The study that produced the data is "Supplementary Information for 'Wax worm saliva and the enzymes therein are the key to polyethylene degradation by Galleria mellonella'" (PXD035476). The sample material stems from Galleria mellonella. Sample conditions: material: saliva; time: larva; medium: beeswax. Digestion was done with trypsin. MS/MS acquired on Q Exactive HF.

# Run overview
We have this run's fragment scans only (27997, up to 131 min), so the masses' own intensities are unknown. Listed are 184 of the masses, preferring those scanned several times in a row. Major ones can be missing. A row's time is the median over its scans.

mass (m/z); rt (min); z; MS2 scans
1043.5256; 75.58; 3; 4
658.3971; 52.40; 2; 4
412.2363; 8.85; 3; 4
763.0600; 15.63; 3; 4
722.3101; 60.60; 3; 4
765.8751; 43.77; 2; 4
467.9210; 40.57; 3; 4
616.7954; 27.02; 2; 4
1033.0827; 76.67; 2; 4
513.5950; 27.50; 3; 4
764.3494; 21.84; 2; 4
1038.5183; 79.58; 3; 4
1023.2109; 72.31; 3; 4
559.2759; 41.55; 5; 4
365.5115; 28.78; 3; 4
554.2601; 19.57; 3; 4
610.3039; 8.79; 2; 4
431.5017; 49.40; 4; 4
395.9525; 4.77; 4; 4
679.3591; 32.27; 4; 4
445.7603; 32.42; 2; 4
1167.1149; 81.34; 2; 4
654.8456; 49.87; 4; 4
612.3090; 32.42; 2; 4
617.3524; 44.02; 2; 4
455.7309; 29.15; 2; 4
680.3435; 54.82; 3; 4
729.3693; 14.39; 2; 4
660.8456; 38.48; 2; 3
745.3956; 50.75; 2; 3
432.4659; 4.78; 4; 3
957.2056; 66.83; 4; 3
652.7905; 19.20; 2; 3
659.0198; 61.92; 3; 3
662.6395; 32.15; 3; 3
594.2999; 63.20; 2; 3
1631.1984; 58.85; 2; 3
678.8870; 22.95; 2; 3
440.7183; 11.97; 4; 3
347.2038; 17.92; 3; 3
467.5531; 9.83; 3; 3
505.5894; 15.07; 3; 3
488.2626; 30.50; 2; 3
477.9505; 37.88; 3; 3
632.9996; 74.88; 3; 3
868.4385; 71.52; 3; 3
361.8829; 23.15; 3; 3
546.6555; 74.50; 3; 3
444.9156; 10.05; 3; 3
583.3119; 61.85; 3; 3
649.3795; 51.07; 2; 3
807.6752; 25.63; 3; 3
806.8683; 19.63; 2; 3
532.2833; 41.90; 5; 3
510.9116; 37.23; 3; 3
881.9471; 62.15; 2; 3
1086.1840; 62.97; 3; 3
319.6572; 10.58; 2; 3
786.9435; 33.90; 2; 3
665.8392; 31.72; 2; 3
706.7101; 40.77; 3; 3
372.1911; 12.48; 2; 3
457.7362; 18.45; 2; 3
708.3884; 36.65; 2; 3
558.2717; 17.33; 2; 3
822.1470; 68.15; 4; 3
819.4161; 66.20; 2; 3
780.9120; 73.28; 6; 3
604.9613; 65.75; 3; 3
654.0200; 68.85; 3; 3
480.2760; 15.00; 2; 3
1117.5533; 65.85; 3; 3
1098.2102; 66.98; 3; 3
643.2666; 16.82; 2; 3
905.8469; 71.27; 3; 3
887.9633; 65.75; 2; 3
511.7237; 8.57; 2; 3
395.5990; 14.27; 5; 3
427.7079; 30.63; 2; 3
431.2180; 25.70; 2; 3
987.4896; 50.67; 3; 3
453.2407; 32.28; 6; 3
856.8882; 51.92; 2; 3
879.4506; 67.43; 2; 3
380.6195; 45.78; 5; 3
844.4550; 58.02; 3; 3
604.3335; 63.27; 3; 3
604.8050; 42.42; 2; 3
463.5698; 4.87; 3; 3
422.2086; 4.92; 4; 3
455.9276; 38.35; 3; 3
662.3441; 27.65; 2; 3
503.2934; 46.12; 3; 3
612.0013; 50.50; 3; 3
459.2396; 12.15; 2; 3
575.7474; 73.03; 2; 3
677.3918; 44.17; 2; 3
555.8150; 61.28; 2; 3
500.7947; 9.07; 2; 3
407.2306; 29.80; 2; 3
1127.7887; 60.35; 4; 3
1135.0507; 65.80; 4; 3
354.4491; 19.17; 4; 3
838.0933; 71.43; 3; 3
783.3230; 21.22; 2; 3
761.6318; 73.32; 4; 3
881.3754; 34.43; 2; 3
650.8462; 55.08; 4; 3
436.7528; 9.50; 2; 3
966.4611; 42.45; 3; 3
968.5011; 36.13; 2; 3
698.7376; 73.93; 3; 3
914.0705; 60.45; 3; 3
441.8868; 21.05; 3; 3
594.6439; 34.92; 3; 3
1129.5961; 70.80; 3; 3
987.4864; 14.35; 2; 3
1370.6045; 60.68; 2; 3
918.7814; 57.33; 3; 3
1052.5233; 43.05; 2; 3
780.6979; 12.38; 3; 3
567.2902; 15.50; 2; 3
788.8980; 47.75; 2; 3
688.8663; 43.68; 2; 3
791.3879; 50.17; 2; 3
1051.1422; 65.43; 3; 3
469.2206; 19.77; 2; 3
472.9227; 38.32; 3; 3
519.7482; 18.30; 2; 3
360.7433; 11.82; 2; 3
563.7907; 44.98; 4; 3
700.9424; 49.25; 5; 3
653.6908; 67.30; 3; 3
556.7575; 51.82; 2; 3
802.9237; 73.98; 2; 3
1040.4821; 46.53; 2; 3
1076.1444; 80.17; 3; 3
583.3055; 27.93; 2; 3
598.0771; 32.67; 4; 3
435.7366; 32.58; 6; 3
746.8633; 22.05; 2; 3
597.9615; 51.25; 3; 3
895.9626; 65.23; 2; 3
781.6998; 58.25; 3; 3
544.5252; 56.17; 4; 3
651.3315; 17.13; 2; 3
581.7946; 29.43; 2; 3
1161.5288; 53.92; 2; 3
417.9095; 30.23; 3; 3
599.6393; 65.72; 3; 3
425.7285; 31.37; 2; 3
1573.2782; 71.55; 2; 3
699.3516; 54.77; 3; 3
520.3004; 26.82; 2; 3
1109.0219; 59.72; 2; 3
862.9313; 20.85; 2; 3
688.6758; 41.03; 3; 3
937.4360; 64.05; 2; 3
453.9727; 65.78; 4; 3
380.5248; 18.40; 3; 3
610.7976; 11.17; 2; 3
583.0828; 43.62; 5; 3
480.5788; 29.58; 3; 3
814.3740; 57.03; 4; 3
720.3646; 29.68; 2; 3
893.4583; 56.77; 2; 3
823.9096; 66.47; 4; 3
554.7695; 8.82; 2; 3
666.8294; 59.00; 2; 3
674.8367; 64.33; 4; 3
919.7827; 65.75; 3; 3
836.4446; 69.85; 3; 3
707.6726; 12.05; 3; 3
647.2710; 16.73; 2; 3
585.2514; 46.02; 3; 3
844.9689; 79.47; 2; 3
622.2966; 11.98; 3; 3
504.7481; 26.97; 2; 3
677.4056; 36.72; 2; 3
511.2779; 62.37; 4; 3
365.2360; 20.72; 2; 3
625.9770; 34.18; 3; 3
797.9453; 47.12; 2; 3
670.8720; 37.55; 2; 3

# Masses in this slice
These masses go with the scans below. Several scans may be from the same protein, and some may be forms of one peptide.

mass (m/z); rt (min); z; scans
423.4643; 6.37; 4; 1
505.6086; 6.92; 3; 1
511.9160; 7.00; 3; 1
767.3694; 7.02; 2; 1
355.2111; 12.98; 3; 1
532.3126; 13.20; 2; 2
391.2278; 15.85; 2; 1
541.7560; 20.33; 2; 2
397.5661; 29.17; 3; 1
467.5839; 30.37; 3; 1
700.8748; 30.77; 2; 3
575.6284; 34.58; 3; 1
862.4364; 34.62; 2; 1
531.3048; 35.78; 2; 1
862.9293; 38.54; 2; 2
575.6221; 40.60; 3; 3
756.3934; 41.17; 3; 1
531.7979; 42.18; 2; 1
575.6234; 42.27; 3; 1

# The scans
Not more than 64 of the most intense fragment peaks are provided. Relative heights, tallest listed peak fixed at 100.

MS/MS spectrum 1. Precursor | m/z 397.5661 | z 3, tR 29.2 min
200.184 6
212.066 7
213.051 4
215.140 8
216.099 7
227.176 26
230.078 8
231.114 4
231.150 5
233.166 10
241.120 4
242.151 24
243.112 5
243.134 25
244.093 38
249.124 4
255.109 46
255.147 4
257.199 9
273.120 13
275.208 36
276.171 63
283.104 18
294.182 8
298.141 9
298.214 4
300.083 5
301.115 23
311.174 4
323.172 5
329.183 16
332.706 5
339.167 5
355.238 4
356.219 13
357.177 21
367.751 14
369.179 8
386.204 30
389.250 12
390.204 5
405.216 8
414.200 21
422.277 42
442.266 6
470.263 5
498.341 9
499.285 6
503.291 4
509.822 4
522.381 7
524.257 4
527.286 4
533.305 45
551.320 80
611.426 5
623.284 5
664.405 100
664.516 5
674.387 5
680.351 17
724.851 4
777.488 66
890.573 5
Peptide matches:
1) GN(deam)GAIIIEFKK, probability 98%
Protein: Apolipophorin isoform X1 (LOC113521068, A0A6J1X726)
Peak assignments: y2 (275.208), y3 (422.277), y4 (551.320), y5 (664.405), y5^2 (332.706), y6 (777.488), y6^2 (389.250), y7 (890.573), y9^2 (509.822), b3 (230.078), b4 (301.115), b5 (414.200), b6 (527.286), y2-H2O (257.199), y4-H2O (533.305), b3-H2O (212.066), b3-NH3 (213.051), b4-H2O (283.104), a4 (273.120), a5 (386.204), a6 (499.285), internal-IE-CO (215.140), internal-II (227.176), internal-GAI (242.151), internal-IE (243.134), internal-N(deam)GA (244.093), internal-FK (276.171), internal-AII (298.214), internal-IIE (356.219), internal-N(deam)GAI (357.177), internal-IEF (390.204), internal-EFK (405.216), internal-IIEF (503.291)

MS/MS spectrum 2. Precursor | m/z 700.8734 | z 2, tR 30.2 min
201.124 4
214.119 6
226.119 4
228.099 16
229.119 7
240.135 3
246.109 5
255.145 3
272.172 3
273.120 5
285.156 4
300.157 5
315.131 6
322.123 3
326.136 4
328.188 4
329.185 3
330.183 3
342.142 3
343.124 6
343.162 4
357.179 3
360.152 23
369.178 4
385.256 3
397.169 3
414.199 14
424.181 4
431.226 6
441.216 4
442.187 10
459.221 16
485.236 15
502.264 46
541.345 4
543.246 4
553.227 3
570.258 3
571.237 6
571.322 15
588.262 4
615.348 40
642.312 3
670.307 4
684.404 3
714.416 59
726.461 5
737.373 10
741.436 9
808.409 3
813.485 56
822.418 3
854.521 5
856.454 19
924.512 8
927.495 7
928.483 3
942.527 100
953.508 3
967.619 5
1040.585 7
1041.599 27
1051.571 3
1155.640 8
Peptide matches:
1) SSANVEVVLPTER, probability 99%
Protein: Apolipophorin isoform X1 (LOC113521068, A0A6J1X726)
Peak assignments: y4 (502.264), y5 (615.348), y6 (714.416), y7 (813.485), y8 (942.527), y9 (1041.599), y10 (1155.640), b3 (246.109), b4 (360.152), b5 (459.221), b6 (588.262), y4-NH3 (485.236), y8-H2O (924.512), b3-H2O (228.099), b4-H2O (342.142), b4-NH3 (343.124), b6-H2O (570.258), b6-NH3 (571.237), b7-NH3 (670.307), a5 (431.226), internal-VE-CO (201.124), internal-NV (214.119), internal-VE (229.119), internal-SAN (273.120), internal-ANV (285.156), internal-VEV (328.188), internal-NVE (343.162), internal-ANVE (414.199)

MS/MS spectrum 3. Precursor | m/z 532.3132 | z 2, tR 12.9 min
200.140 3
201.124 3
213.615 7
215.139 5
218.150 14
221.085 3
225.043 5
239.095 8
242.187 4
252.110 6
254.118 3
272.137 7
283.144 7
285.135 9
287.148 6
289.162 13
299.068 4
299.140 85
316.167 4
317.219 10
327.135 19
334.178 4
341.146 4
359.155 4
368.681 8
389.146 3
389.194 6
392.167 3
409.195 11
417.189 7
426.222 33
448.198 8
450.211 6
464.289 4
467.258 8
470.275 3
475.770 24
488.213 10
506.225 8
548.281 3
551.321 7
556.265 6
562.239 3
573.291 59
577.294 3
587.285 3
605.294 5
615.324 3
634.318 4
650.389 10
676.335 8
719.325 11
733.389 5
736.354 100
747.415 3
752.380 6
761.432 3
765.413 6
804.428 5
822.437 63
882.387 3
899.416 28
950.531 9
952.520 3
Peptide matches:
1) IKGDVSFVAK, probability 99%
Protein: Apolipophorin isoform X1 (LOC113521068, A0A6J1X726)
Peak assignments: y2 (218.150), y3 (317.219), y4 (464.289), y5 (551.321), y6 (650.389), y7 (765.413), y8 (822.437), y9 (950.531), y9^2 (475.770), b2 (242.187), y2-H2O (200.140), y2-NH3 (201.124), y8-H2O (804.428), y9-NH3^2 (467.258), internal-VSF-H2O (316.167), internal-VSF (334.178), internal-GDVS (359.155)

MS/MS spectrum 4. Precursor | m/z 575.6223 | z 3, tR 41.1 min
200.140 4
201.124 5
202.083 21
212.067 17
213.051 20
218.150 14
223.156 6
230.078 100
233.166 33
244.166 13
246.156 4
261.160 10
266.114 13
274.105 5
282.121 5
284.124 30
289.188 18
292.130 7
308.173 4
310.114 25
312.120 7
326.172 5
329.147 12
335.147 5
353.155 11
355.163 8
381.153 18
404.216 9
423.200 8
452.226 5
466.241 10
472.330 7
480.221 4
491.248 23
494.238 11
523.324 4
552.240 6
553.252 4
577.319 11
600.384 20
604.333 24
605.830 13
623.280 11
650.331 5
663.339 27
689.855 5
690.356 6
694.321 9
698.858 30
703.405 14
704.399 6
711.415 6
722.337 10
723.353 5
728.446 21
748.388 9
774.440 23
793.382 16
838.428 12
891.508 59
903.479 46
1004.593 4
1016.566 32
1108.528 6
Peptide matches:
1) DNVAN(deam)GHIEAVLSDAAK, probability 99%
Protein: Apolipophorin isoform X1 (LOC113521068, A0A6J1X726)
Peak assignments: y2 (218.150), y3 (289.188), y4 (404.216), y5 (491.248), y6 (604.333), y7 (703.405), y8 (774.440), y9 (903.479), y10 (1016.566), y11^2 (577.319), y12^2 (605.830), y13^2 (663.339), y14^2 (698.858), y14^3 (466.241), y15^2 (748.388), b2 (230.078), b3 (329.147), y2-H2O (200.140), y2-NH3 (201.124), y14-H2O^2 (689.855), b2-H2O (212.067), b2-NH3 (213.051), b3-NH3 (312.120), a2 (202.083), internal-SDA (274.105), internal-GHI (308.173), internal-N(deam)GH (310.114), internal-AN(deam)GH (381.153), internal-N(deam)GHI (423.200), y14-H2O^2 M+1 (690.356)

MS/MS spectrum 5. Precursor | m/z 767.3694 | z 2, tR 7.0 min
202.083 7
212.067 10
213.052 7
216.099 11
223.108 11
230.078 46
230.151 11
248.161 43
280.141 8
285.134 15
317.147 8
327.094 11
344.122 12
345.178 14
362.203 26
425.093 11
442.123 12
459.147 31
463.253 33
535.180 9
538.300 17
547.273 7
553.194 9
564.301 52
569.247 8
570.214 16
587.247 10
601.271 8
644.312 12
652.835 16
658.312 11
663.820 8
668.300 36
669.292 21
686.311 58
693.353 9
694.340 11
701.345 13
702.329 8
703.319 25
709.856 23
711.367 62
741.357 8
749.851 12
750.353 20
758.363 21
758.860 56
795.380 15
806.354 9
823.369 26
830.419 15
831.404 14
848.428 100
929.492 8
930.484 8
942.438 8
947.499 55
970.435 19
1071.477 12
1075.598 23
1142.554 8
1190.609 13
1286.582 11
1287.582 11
Peptide matches:
1) DNNDKVHFTTNTK, probability 99%
Protein: Apolipophorin isoform X1 (LOC113521068, A0A6J1X726)
Peak assignments: y2 (248.161), y3 (362.203), y4 (463.253), y5 (564.301), y6 (711.367), y7 (848.428), y8 (947.499), y9 (1075.598), y9^2 (538.300), y10 (1190.609), y11^2 (652.835), y12^2 (709.856), b2 (230.078), b3 (344.122), b4 (459.147), b5 (587.247), b6 (686.311), b7 (823.369), b8 (970.435), b9 (1071.477), b11 (1286.582), y2-H2O (230.151), y3-NH3 (345.178), y5-NH3 (547.273), y6-H2O (693.353), y6-NH3 (694.340), y7-H2O (830.419), y7-NH3 (831.404), y8-H2O (929.492), y11-NH3^2 (644.312), y12-NH3^2 (701.345), b2-H2O (212.067), b2-NH3 (213.052), b3-NH3 (327.094), b4-NH3 (442.123), b5-NH3 (570.214), b6-H2O (668.300), b6-NH3 (669.292), b7-NH3 (806.354), a2 (202.083), a6 (658.312), a7 (795.380), p-H2O^2 (758.363), p-NH3^2 (758.860), internal-TN (216.099), internal-HF (285.134), internal-TTN (317.147), b11 M+1 (1287.582)

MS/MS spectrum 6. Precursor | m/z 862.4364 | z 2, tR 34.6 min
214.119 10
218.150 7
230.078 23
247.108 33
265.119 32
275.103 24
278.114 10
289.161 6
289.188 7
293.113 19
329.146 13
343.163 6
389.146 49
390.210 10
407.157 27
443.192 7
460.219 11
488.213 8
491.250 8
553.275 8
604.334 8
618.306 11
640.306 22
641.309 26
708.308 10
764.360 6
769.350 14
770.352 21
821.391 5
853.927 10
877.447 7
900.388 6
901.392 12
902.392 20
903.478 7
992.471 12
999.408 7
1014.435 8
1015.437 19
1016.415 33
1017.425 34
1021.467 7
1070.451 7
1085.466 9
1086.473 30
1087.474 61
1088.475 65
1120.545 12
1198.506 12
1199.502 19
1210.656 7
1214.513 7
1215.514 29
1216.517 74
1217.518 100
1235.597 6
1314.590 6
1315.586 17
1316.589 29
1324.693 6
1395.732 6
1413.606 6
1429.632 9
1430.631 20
Compared with scan 4, the neutral mass is about 0.99 Da lighter. Recurring here: scan 4's b2, b3, y2, y3, y5, y6 and y9.
Peptide matches:
1) DNVANGHIEAVLSDAAK, probability 90%
Protein: Apolipophorin isoform X1 (LOC113521068, A0A6J1X726)
Peak assignments: y2 (218.150), y3 (289.188), y5 (491.250), y6 (604.334), y9 (903.478), y12 (1210.656), y13 (1324.693), y14 (1395.732), b2 (230.078), b3 (329.146), b7 (708.308), b8 (821.391), b10 (1021.467), b11 (1120.545), p-NH3^2 (853.927)
Probably co-isolated: RDDLTYLDKDMLVK/2 at m/z 862.95, with b6 (764.360), b7 (877.447), b8 (992.471), b10 (1235.597)

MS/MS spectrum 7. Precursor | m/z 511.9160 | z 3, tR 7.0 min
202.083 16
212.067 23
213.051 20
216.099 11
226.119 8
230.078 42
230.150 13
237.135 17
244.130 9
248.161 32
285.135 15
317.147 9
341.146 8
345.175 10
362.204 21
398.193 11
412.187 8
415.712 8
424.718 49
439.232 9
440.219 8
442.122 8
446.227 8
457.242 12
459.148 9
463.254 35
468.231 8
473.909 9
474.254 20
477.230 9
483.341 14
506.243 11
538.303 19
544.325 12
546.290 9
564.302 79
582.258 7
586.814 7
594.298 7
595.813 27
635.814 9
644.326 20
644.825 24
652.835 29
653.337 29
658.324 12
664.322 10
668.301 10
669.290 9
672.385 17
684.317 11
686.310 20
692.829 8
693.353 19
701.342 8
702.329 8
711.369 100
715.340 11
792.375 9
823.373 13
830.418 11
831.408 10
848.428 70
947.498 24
Same neutral mass as scan 5, in a different charge state and at about the same time. Shared peaks include scan 5's y3, y4, y5, y6, y7, y8, y9^2 and y11^2.
Peptide matches:
1) DNNDKVHFTTNTK, probability 99%
Protein: Apolipophorin isoform X1 (LOC113521068, A0A6J1X726)
Peak assignments: y2 (248.161), y3 (362.204), y4 (463.254), y5 (564.302), y6 (711.369), y7 (848.428), y7^2 (424.718), y8 (947.498), y8^2 (474.254), y9^2 (538.303), y10^2 (595.813), y11^2 (652.835), b2 (230.078), b4 (459.148), b6 (686.310), b7 (823.373), b7^2 (412.187), y2-H2O (230.150), y3-NH3 (345.175), y4-NH3 (446.227), y5-H2O (546.290), y6-H2O (693.353), y7-H2O (830.418), y7-NH3 (831.408), y7-H2O^2 (415.712), y11-NH3^2 (644.326), y12-NH3^2 (701.342), b2-H2O (212.067), b2-NH3 (213.051), b4-NH3 (442.122), b6-H2O (668.301), b6-NH3 (669.290), a2 (202.083), p-NH3^3 (506.243), internal-TN (216.099), internal-VH (237.135), internal-DK (244.130), internal-HF (285.135), internal-TTN (317.147), internal-NDKV (457.242), y11-NH3^2 M+1 (644.825), y11^2 M+1 (653.337)

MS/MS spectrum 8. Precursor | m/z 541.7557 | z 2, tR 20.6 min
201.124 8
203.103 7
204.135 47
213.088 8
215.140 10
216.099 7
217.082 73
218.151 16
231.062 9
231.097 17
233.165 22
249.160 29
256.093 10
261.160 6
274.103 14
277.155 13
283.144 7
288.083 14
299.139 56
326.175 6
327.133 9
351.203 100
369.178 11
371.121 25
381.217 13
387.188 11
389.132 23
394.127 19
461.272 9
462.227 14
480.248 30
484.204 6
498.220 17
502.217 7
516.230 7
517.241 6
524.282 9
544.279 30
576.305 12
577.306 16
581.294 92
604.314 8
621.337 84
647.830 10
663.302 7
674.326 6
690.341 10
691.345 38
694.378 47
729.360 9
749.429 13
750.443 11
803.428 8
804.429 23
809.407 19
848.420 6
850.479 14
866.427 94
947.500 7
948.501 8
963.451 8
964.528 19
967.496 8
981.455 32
Peptide matches:
1) TDGDITEFGK, probability 99%
Protein: Apolipophorin isoform X1 (LOC113521068, A0A6J1X726)
Peak assignments: y2 (204.135), y3 (351.203), y4 (480.248), y5 (581.294), y6 (694.378), y7 (809.407), y8 (866.427), y9 (981.455), b2 (217.082), b3 (274.103), b4 (389.132), b5 (502.217), y8-H2O (848.420), y9-H2O (963.451), b3-H2O (256.093), b4-H2O (371.121), b5-H2O (484.204), internal-TE-CO (203.103), internal-TE-H2O (213.088), internal-IT (215.140), internal-TE (231.097), internal-DGD (288.083), internal-GDIT (387.188)
Probably co-isolated: YYDDVNTKPTTFR/3 at m/z 540.60, with b2 (327.133), y4 (524.282), y5 (621.337), y6 (749.429), y7 (850.479), y8 (964.528)

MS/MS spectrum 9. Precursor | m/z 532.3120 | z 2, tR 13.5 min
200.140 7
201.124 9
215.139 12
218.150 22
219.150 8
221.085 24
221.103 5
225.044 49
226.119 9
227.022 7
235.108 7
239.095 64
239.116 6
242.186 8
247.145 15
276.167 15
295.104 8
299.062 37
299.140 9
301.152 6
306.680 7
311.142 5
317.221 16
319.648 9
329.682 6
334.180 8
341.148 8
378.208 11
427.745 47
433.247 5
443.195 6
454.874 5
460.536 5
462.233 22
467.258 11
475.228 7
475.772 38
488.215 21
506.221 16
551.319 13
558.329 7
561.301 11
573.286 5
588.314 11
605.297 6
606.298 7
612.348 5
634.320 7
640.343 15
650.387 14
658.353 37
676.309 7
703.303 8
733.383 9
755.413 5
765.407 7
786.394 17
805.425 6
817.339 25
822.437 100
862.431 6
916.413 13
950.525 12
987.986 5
The same precursor as scan 3. Shared peaks include that scan's y2, y3, y5, y6, y7, y8, y9 and y9^2.
Peptide matches:
1) IKGDVSFVAK, probability 99%
Protein: Apolipophorin isoform X1 (LOC113521068, A0A6J1X726)
Peak assignments: y2 (218.150), y3 (317.221), y5 (551.319), y5^2 (276.167), y6 (650.387), y7 (765.407), y8 (822.437), y9 (950.525), y9^2 (475.772), b2 (242.186), y2-H2O (200.140), y2-NH3 (201.124), y8-NH3 (805.425), y9-NH3^2 (467.258), internal-KGD (301.152), internal-VSFV (433.247)

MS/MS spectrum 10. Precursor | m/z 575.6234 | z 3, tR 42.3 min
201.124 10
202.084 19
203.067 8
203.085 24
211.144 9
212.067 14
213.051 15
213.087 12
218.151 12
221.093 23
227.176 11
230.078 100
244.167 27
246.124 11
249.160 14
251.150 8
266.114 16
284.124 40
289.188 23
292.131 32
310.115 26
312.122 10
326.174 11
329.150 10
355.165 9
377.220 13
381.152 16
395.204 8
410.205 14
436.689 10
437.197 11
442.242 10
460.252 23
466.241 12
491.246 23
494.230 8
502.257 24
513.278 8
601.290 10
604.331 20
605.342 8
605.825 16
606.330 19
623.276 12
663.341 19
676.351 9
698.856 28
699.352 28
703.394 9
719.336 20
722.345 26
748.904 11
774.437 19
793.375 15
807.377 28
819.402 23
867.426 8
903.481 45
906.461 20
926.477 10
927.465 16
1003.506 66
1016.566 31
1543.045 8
Same precursor as scan 4. The peaks in common include scan 4's y7, y8, y9, y10, y12^2, y13^2, y14^2 and y14^3.
Peptide matches:
1) DNVAN(deam)GHIEAVLSDAAK, probability 98%
Protein: Apolipophorin isoform X1 (LOC113521068, A0A6J1X726)
Peak assignments: y2 (218.151), y3 (289.188), y5 (491.246), y6 (604.331), y7 (703.394), y8 (774.437), y9 (903.481), y10 (1016.566), y12^2 (605.825), y13^2 (663.341), y14^2 (698.856), y14^3 (466.241), b2 (230.078), b3 (329.150), y2-NH3 (201.124), b2-H2O (212.067), b2-NH3 (213.051), b3-NH3 (312.122), a2 (202.084), internal-N(deam)GH (310.115), internal-AN(deam)GH (381.152), y12^2 M+1 (606.330), y14^2 M+1 (699.352)

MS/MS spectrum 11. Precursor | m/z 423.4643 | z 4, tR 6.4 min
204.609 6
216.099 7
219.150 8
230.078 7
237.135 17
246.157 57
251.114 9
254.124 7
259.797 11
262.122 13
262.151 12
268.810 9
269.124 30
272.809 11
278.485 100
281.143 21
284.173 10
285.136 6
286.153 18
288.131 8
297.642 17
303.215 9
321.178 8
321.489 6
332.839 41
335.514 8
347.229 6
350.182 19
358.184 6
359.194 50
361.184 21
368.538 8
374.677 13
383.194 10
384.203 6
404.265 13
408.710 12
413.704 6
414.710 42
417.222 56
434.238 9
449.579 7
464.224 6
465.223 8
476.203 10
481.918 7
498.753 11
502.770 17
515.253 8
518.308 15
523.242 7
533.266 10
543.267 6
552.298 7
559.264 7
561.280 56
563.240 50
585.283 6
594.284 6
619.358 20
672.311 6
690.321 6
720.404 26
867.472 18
Peptide matches:
1) DNNDKVHFTTNTKR as its M+1 isotope, probability 98%
Protein: Apolipophorin isoform X1 (LOC113521068, A0A6J1X726)
Peak assignments: y2 (303.215), y3 (404.265), y4 (518.308), y5 (619.358), y6 (720.404), y7 (867.472), y7^2 (434.238), y8^2 (502.770), y8^3 (335.514), y9^2 (552.298), y9^3 (368.538), y11^3 (449.579), b2 (230.078)

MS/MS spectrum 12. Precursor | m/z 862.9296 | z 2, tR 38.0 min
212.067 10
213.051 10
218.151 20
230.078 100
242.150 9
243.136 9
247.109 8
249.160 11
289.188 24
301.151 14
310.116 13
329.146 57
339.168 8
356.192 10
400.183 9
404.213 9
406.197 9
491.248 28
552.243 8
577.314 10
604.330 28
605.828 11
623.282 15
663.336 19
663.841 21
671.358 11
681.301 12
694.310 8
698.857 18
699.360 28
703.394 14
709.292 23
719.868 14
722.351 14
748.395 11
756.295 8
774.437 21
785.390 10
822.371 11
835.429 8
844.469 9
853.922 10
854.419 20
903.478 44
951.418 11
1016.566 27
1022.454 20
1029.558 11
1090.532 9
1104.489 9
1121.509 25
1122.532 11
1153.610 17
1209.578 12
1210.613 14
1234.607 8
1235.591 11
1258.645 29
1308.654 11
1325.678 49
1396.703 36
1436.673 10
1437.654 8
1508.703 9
Same neutral mass as scan 4, at another charge, but 3 min earlier. Shared peaks include that scan's y8, y9, y10, y11^2, y12^2, y13^2, y14^2 and y15^2.
Peptide matches:
1) DNVAN(deam)GHIEAVLSDAAK, probability 98%
Protein: Apolipophorin isoform X1 (LOC113521068, A0A6J1X726)
Peak assignments: y2 (218.151), y3 (289.188), y4 (404.213), y5 (491.248), y6 (604.330), y7 (703.394), y8 (774.437), y9 (903.478), y10 (1016.566), y11 (1153.610), y11^2 (577.314), y12^2 (605.828), y13 (1325.678), y13^2 (663.336), y14 (1396.703), y14^2 (698.857), y15^2 (748.395), b2 (230.078), b3 (329.146), b4 (400.183), b7 (709.292), b8 (822.371), b9 (951.418), b10 (1022.454), b11 (1121.509), b12 (1234.607), b14 (1436.673), y13-NH3 (1308.654), b2-H2O (212.067), b2-NH3 (213.051), b11-NH3 (1104.489), a3 (301.151), p-H2O^2 (853.922), p-NH3^2 (854.419), internal-IE (243.136), internal-N(deam)GH (310.116), y13^2 M+1 (663.841), y14^2 M+1 (699.360)

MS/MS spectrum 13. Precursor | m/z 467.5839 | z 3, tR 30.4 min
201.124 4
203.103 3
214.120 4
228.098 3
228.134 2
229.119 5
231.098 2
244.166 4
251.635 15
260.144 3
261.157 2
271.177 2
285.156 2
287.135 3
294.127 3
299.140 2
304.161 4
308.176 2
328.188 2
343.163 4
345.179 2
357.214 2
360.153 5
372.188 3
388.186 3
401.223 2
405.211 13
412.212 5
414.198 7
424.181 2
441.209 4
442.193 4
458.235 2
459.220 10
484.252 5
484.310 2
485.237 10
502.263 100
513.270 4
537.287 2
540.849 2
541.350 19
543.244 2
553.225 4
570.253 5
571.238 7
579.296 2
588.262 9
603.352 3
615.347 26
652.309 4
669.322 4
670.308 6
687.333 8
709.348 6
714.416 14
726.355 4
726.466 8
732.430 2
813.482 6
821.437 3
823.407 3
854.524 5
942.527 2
The same neutral mass as scan 2, at another charge and at about the same time. Shared peaks include scan 2's b4, b5, b6, y4, y5, y6, y7 and y8.
Peptide matches:
1) SSANVEVVLPTER, probability 99%
Protein: Apolipophorin isoform X1 (LOC113521068, A0A6J1X726)
Peak assignments: y2 (304.161), y3 (405.211), y4 (502.263), y4^2 (251.635), y5 (615.347), y5^2 (308.176), y6 (714.416), y7 (813.482), y8 (942.527), b4 (360.153), b5 (459.220), b6 (588.262), b7 (687.333), y2-NH3 (287.135), y3-NH3 (388.186), y4-H2O (484.252), y4-NH3 (485.237), b3-H2O (228.098), b5-H2O (441.209), b5-NH3 (442.193), b6-H2O (570.253), b6-NH3 (571.238), b7-H2O (669.322), b7-NH3 (670.308), internal-VE-CO (201.124), internal-TE-CO (203.103), internal-NV (214.120), internal-VE (229.119), internal-TE (231.098), internal-ANV (285.156), internal-VEV (328.188), internal-NVE (343.163), internal-SANV (372.188), internal-ANVE (414.198)

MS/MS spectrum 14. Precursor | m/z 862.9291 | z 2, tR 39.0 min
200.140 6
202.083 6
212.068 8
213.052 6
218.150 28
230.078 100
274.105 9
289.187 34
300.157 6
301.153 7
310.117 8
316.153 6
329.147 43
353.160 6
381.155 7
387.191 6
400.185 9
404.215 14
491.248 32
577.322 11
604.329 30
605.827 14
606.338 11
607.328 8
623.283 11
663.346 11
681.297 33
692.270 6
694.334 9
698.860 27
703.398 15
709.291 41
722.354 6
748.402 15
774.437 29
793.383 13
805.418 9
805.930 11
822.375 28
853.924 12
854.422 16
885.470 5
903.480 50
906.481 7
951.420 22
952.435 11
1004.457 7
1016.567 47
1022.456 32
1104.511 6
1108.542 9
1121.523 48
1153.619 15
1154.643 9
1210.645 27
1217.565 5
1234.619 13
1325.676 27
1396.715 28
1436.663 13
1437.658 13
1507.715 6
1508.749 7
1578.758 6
The same precursor as scan 12. Recurring here: scan 12's y11, y11^2, y12^2, y13, y13^2, y14, y14^2 and y15^2.
Peptide matches:
1) DNVAN(deam)GHIEAVLSDAAK, probability 99%
Protein: Apolipophorin isoform X1 (LOC113521068, A0A6J1X726)
Peak assignments: y2 (218.150), y3 (289.187), y4 (404.215), y5 (491.248), y6 (604.329), y7 (703.398), y8 (774.437), y9 (903.480), y10 (1016.567), y11 (1153.619), y11^2 (577.322), y12 (1210.645), y12^2 (605.827), y13 (1325.676), y13^2 (663.346), y14 (1396.715), y14^2 (698.860), y15^2 (748.402), y16^2 (805.418), b2 (230.078), b3 (329.147), b4 (400.185), b7 (709.291), b8 (822.375), b9 (951.420), b10 (1022.456), b11 (1121.523), b12 (1234.619), b14 (1436.663), b15 (1507.715), b16 (1578.758), y2-H2O (200.140), y4-NH3 (387.191), y9-H2O (885.470), b2-H2O (212.068), b2-NH3 (213.052), b7-NH3 (692.270), b10-H2O (1004.457), b11-NH3 (1104.511), a2 (202.083), a3 (301.153), a7 (681.297), p-H2O^2 (853.924), p-NH3^2 (854.422), internal-SDA (274.105), internal-EAV (300.157), internal-N(deam)GH (310.117), internal-LSD (316.153), internal-AN(deam)GH (381.155), b14 M+1 (1437.658)

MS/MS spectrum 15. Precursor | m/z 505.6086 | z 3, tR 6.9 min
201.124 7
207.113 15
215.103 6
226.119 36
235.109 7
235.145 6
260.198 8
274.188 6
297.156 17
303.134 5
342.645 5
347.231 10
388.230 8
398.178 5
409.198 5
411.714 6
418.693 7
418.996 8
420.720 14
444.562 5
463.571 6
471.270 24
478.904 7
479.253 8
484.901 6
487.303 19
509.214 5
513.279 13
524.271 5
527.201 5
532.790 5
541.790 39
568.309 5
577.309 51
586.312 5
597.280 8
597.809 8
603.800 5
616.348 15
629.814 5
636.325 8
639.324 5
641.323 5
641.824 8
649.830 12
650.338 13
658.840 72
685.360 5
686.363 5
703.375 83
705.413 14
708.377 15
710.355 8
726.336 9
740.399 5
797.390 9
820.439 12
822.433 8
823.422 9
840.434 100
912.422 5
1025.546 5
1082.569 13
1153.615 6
Peptide matches:
1) VVYAGK(cam)HSEVNVR, probability 90%
Protein: Apolipophorin isoform X1 (LOC113521068, A0A6J1X726)
Peak assignments: y2 (274.188), y3 (388.230), y4 (487.303), y5 (616.348), y6 (703.375), y7 (840.434), y7^2 (420.720), y8 (1025.546), y8^2 (513.279), y9 (1082.569), y9^2 (541.790), y10 (1153.615), y10^2 (577.309), y11^2 (658.840), y12^2 (708.377), y6-H2O (685.360), y7-H2O^2 (411.714), y9-H2O^2 (532.790), y10-H2O^2 (568.309), y11-H2O^2 (649.830), internal-YA-CO (207.113), internal-YA (235.109)

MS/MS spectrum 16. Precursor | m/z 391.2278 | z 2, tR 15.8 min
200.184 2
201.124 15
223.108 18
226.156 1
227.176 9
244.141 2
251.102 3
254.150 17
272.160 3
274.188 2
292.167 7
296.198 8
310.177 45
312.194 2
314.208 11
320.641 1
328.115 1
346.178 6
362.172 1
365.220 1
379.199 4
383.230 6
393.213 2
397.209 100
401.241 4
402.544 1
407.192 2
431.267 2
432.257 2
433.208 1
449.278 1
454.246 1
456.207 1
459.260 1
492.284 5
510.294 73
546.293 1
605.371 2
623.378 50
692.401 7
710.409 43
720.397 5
Peptide matches:
1) ASLISYK, probability 99%
Protein: Apolipophorin isoform X1 (LOC113521068, A0A6J1X726)
Peak assignments: y2 (310.177), y3 (397.209), y4 (510.294), y5 (623.378), y5^2 (312.194), y6 (710.409), b3 (272.160), y2-H2O (292.167), y3-H2O (379.199), y4-H2O (492.284), y5-H2O (605.371), y6-H2O (692.401), b3-H2O (254.150), internal-SL (201.124), internal-SY-CO (223.108), internal-LI (227.176), internal-SY (251.102), internal-SLI-H2O (296.198), internal-SLI (314.208), internal-SLIS (401.241)

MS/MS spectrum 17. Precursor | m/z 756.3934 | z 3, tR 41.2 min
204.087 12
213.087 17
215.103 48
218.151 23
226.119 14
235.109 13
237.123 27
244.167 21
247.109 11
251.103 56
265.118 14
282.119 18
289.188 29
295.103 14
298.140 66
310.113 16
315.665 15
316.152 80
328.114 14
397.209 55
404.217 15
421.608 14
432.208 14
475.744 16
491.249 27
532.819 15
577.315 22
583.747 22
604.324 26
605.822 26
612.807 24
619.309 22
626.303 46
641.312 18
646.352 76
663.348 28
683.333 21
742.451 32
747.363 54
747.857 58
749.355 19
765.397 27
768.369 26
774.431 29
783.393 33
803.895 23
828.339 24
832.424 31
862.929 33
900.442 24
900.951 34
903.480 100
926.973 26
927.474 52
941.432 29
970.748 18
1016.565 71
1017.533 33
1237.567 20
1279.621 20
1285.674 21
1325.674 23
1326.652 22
Against scan 10, this peptide measures about 542.31 Da heavier. Recurring here: scan 10's y3, y5, y6, y8, y9, y10, y12^2 and y13^2.
Peptide matches:
1) DVTVKDNVAN(deam)GHIEAVLSDAAK, probability 98%
Protein: Apolipophorin isoform X1 (LOC113521068, A0A6J1X726)
Peak assignments: y2 (218.151), y3 (289.188), y4 (404.217), y5 (491.249), y6 (604.324), y8 (774.431), y9 (903.480), y10 (1016.565), y11^2 (577.315), y12^2 (605.822), y13 (1325.674), y13^2 (663.348), y17^2 (862.929), y18^2 (926.973), b2 (215.103), b3 (316.152), b12^2 (626.303), b14^2 (747.363), b16^2 (832.424), y5-H2O^2 (237.123), b3-H2O (298.140), b4-H2O (397.209), b6-NH3 (641.312), internal-N(deam)GH (310.113), y18^2 M+1 (927.474)

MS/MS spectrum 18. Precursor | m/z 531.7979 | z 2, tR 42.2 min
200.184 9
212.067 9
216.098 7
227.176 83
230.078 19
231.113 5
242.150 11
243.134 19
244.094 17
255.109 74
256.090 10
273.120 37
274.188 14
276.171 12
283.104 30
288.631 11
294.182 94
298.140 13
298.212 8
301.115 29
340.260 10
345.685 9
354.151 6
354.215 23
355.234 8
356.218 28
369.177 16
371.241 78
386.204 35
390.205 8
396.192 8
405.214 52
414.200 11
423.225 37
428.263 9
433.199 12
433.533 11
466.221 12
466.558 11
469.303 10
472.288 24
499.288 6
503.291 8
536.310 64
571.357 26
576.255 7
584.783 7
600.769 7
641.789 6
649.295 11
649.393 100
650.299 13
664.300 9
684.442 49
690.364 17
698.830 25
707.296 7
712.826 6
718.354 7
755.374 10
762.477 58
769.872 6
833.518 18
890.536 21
Against scan 1, the neutral mass is about 128.10 Da lighter. Shared peaks include that scan's b3, b4 and b5. Shifted by that mass: that scan's y3 to 294.182 (y2 here), y4 to 423.225 (y3 here), y5 to 536.310 (y4 here), y6 to 649.393 (y5 here), y7 to 762.477 (y6 here).
Peptide matches:
1) GN(deam)GAIIIEFK, probability 99%
Protein: Apolipophorin isoform X1 (LOC113521068, A0A6J1X726)
Peak assignments: y2 (294.182), y3 (423.225), y4 (536.310), y5 (649.393), y6 (762.477), y7 (833.518), y8 (890.536), y9^2 (503.291), b3 (230.078), b4 (301.115), b5 (414.200), y2-H2O (276.171), y3-H2O (405.214), b3-H2O (212.067), b4-H2O (283.104), b5-H2O (396.192), a4 (273.120), a5 (386.204), internal-GAI (242.150), internal-N(deam)GA (244.094), internal-AII (298.212), internal-III (340.260), internal-GAII (355.234), internal-IIE (356.218), internal-IEF (390.205), internal-IIIE (469.303)

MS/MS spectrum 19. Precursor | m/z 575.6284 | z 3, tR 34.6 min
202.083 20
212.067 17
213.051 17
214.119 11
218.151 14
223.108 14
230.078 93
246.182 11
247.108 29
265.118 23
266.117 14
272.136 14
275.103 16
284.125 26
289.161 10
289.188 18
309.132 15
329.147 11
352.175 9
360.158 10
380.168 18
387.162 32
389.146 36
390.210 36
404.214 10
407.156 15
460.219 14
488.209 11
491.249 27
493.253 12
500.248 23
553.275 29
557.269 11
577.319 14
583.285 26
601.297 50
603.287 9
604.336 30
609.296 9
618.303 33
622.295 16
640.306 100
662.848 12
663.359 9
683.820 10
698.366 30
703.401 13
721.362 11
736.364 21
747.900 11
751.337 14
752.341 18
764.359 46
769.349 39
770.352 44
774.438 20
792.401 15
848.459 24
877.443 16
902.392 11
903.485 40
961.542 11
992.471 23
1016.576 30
Peptide matches:
1) DNVANGHIEAVLSDAAK as its M+1 isotope, probability 99%
Protein: Apolipophorin isoform X1 (LOC113521068, A0A6J1X726)
Peak assignments: y2 (218.151), y3 (289.188), y4 (404.214), y5 (491.249), y6 (604.336), y7 (703.401), y8 (774.438), y9 (903.485), y10 (1016.576), y11^2 (577.319), y13^2 (662.848), y14^2 (698.366), y15^2 (747.900), b2 (230.078), b3 (329.147), b2-H2O (212.067), b2-NH3 (213.051), a2 (202.083), internal-NGH (309.132), internal-ANGH (380.168)

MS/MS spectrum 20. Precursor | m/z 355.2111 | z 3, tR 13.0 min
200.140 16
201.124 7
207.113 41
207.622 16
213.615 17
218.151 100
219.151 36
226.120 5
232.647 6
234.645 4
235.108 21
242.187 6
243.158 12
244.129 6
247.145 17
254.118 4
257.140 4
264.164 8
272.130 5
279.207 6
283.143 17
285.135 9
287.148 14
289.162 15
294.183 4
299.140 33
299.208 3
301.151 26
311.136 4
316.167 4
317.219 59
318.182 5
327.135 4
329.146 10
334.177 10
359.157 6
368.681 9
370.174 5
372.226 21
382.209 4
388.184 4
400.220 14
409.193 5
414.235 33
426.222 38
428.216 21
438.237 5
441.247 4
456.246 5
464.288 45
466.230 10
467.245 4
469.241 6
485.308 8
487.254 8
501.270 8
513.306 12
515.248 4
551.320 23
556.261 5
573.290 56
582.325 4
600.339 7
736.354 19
The same neutral mass as scan 3, in a different charge state and at about the same time. Recurring here: scan 3's b2, y2, y3, y4 and y5.
Peptide matches:
1) IKGDVSFVAK, probability 99%
Protein: Apolipophorin isoform X1 (LOC113521068, A0A6J1X726)
Peak assignments: y2 (218.151), y3 (317.219), y4 (464.288), y4^2 (232.647), y5 (551.320), b2 (242.187), b3 (299.208), b4 (414.235), b4^2 (207.622), b5 (513.306), b6 (600.339), y2-H2O (200.140), y2-NH3 (201.124), b6-H2O (582.325), a5 (485.308), internal-KGD (301.151), internal-VSF-H2O (316.167), internal-FVA (318.182), internal-VSF (334.177), internal-GDVS (359.157), internal-KGDV (400.220)

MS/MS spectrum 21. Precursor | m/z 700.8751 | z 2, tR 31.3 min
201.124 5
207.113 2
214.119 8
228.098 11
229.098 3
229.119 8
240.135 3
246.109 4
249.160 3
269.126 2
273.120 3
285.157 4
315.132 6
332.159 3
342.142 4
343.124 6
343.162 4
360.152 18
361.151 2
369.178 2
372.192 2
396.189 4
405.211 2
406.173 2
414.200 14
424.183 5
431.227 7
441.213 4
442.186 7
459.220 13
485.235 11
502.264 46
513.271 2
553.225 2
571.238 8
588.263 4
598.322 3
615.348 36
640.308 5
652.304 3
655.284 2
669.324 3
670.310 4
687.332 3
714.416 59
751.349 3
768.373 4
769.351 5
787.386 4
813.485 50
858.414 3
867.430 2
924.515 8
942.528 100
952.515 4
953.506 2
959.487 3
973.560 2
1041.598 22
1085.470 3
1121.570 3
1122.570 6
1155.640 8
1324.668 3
The same precursor as scan 2. Shared peaks include that scan's b6, y4, y5, y6, y7, y8, y9 and y10.
Peptide matches:
1) SSANVEVVLPTER, probability 99%
Protein: Apolipophorin isoform X1 (LOC113521068, A0A6J1X726)
Peak assignments: y3 (405.211), y4 (502.264), y5 (615.348), y6 (714.416), y7 (813.485), y8 (942.528), y9 (1041.598), y10 (1155.640), b3 (246.109), b4 (360.152), b5 (459.220), b6 (588.263), b7 (687.332), y4-NH3 (485.235), y5-NH3 (598.322), y8-H2O (924.515), b3-H2O (228.098), b4-H2O (342.142), b4-NH3 (343.124), b5-H2O (441.213), b6-NH3 (571.238), b7-H2O (669.324), b7-NH3 (670.310), a4 (332.159), a5 (431.227), internal-VE-CO (201.124), internal-NV (214.119), internal-VE (229.119), internal-SAN (273.120), internal-ANV (285.157), internal-NVE (343.162), internal-ANVE (414.200)

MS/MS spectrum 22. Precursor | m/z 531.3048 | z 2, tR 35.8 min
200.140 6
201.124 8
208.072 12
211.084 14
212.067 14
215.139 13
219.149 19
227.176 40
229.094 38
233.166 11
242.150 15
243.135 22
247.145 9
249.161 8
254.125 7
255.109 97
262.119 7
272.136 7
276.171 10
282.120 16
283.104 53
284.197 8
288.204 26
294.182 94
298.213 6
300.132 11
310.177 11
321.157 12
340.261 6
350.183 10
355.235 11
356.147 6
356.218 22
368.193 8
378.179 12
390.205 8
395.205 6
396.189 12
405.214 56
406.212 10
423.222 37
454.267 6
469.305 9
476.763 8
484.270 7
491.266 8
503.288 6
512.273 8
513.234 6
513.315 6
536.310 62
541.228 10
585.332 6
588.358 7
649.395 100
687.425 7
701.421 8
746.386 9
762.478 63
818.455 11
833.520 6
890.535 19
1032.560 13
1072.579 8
Relative to scan 18, the neutral mass is about 0.99 Da lighter. Recurring here: that scan's y2, y3, y4, y5, y6, y7 and y8. Shifted by that mass: scan 18's b3 to 229.094, b4 to 300.132.
Peptide matches:
1) GNGAIIIEFK, probability 98%
Protein: Apolipophorin isoform X1 (LOC113521068, A0A6J1X726)
Peak assignments: y2 (294.182), y3 (423.222), y4 (536.310), y5 (649.395), y6 (762.478), y7 (833.520), y8 (890.535), b3 (229.094), b4 (300.132), y2-H2O (276.171), y3-H2O (405.214), b3-H2O (211.084), b3-NH3 (212.067), b4-H2O (282.120), b4-NH3 (283.104), b5-H2O (395.205), b5-NH3 (396.189), a4 (272.136), internal-IE-CO (215.139), internal-II (227.176), internal-GAI (242.150), internal-IE (243.135), internal-AII (298.213), internal-III (340.261), internal-GAII (355.235), internal-IIE (356.218), internal-IEF (390.205), internal-IIIE (469.305), internal-IIEF (503.288)

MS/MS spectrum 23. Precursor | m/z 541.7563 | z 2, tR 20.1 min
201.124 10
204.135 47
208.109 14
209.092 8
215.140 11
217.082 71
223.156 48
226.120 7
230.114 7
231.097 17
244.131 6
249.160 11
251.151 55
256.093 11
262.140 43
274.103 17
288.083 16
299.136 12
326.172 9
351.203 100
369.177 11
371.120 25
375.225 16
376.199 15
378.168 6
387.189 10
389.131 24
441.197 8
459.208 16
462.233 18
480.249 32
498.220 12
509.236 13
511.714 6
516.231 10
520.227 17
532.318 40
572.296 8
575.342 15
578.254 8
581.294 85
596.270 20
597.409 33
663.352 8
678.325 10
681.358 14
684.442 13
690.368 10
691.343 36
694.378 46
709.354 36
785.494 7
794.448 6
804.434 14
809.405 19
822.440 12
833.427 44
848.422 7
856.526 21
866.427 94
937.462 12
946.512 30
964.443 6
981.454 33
Same precursor as scan 8. Recurring here: scan 8's y2, y3, y4, y5, y6, y7, y8 and y9.
Peptide matches:
1) TDGDITEFGK, probability 99%
Protein: Apolipophorin isoform X1 (LOC113521068, A0A6J1X726)
Peak assignments: y2 (204.135), y3 (351.203), y4 (480.249), y5 (581.294), y6 (694.378), y7 (809.405), y8 (866.427), y9 (981.454), b2 (217.082), b3 (274.103), b4 (389.131), y4-H2O (462.233), y8-H2O (848.422), b3-H2O (256.093), b4-H2O (371.120), internal-IT (215.140), internal-TE (231.097), internal-DGD (288.083), internal-TEF (378.168), internal-GDIT (387.189), internal-DITE (459.208)

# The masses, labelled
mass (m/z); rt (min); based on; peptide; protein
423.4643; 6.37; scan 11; DNNDKVHFTTNTKR as its M+1 isotope; Apolipophorin isoform X1 (A0A6J1X726)
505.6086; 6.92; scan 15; VVYAGK(cam)HSEVNVR; Apolipophorin isoform X1 (A0A6J1X726)
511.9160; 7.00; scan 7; DNNDKVHFTTNTK; Apolipophorin isoform X1 (A0A6J1X726)
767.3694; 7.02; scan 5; DNNDKVHFTTNTK; Apolipophorin isoform X1 (A0A6J1X726)
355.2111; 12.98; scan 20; IKGDVSFVAK; Apolipophorin isoform X1 (A0A6J1X726)
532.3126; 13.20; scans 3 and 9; IKGDVSFVAK; Apolipophorin isoform X1 (A0A6J1X726)
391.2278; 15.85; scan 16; ASLISYK; Apolipophorin isoform X1 (A0A6J1X726)
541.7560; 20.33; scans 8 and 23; TDGDITEFGK; Apolipophorin isoform X1 (A0A6J1X726)
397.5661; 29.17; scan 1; GN(deam)GAIIIEFKK; Apolipophorin isoform X1 (A0A6J1X726)
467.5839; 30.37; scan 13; SSANVEVVLPTER; Apolipophorin isoform X1 (A0A6J1X726)
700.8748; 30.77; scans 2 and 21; SSANVEVVLPTER; Apolipophorin isoform X1 (A0A6J1X726)
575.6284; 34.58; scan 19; DNVANGHIEAVLSDAAK as its M+1 isotope; Apolipophorin isoform X1 (A0A6J1X726)
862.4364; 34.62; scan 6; DNVANGHIEAVLSDAAK; Apolipophorin isoform X1 (A0A6J1X726)
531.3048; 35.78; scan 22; GNGAIIIEFK; Apolipophorin isoform X1 (A0A6J1X726)
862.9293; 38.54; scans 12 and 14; DNVAN(deam)GHIEAVLSDAAK; Apolipophorin isoform X1 (A0A6J1X726)
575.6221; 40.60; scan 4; DNVAN(deam)GHIEAVLSDAAK; Apolipophorin isoform X1 (A0A6J1X726)
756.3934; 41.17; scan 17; DVTVKDNVAN(deam)GHIEAVLSDAAK; Apolipophorin isoform X1 (A0A6J1X726)
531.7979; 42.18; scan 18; GN(deam)GAIIIEFK; Apolipophorin isoform X1 (A0A6J1X726)
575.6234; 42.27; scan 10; DNVAN(deam)GHIEAVLSDAAK; Apolipophorin isoform X1 (A0A6J1X726)

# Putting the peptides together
- Scans 1, 2, 3, 4, 5, 6, 7, 8, 9, 10, 11, 12, 13, 14, 15, 16, 17, 18, 19, 20, 21, 22 and 23: 11 peptides of Apolipophorin isoform X1 (LOC113521068, A0A6J1X726). These scans cover residues 1444-1454, 1459-1468, 1485-1498, 1509-1544, 1553-1574 and 1579-1585 of its 3305 residues.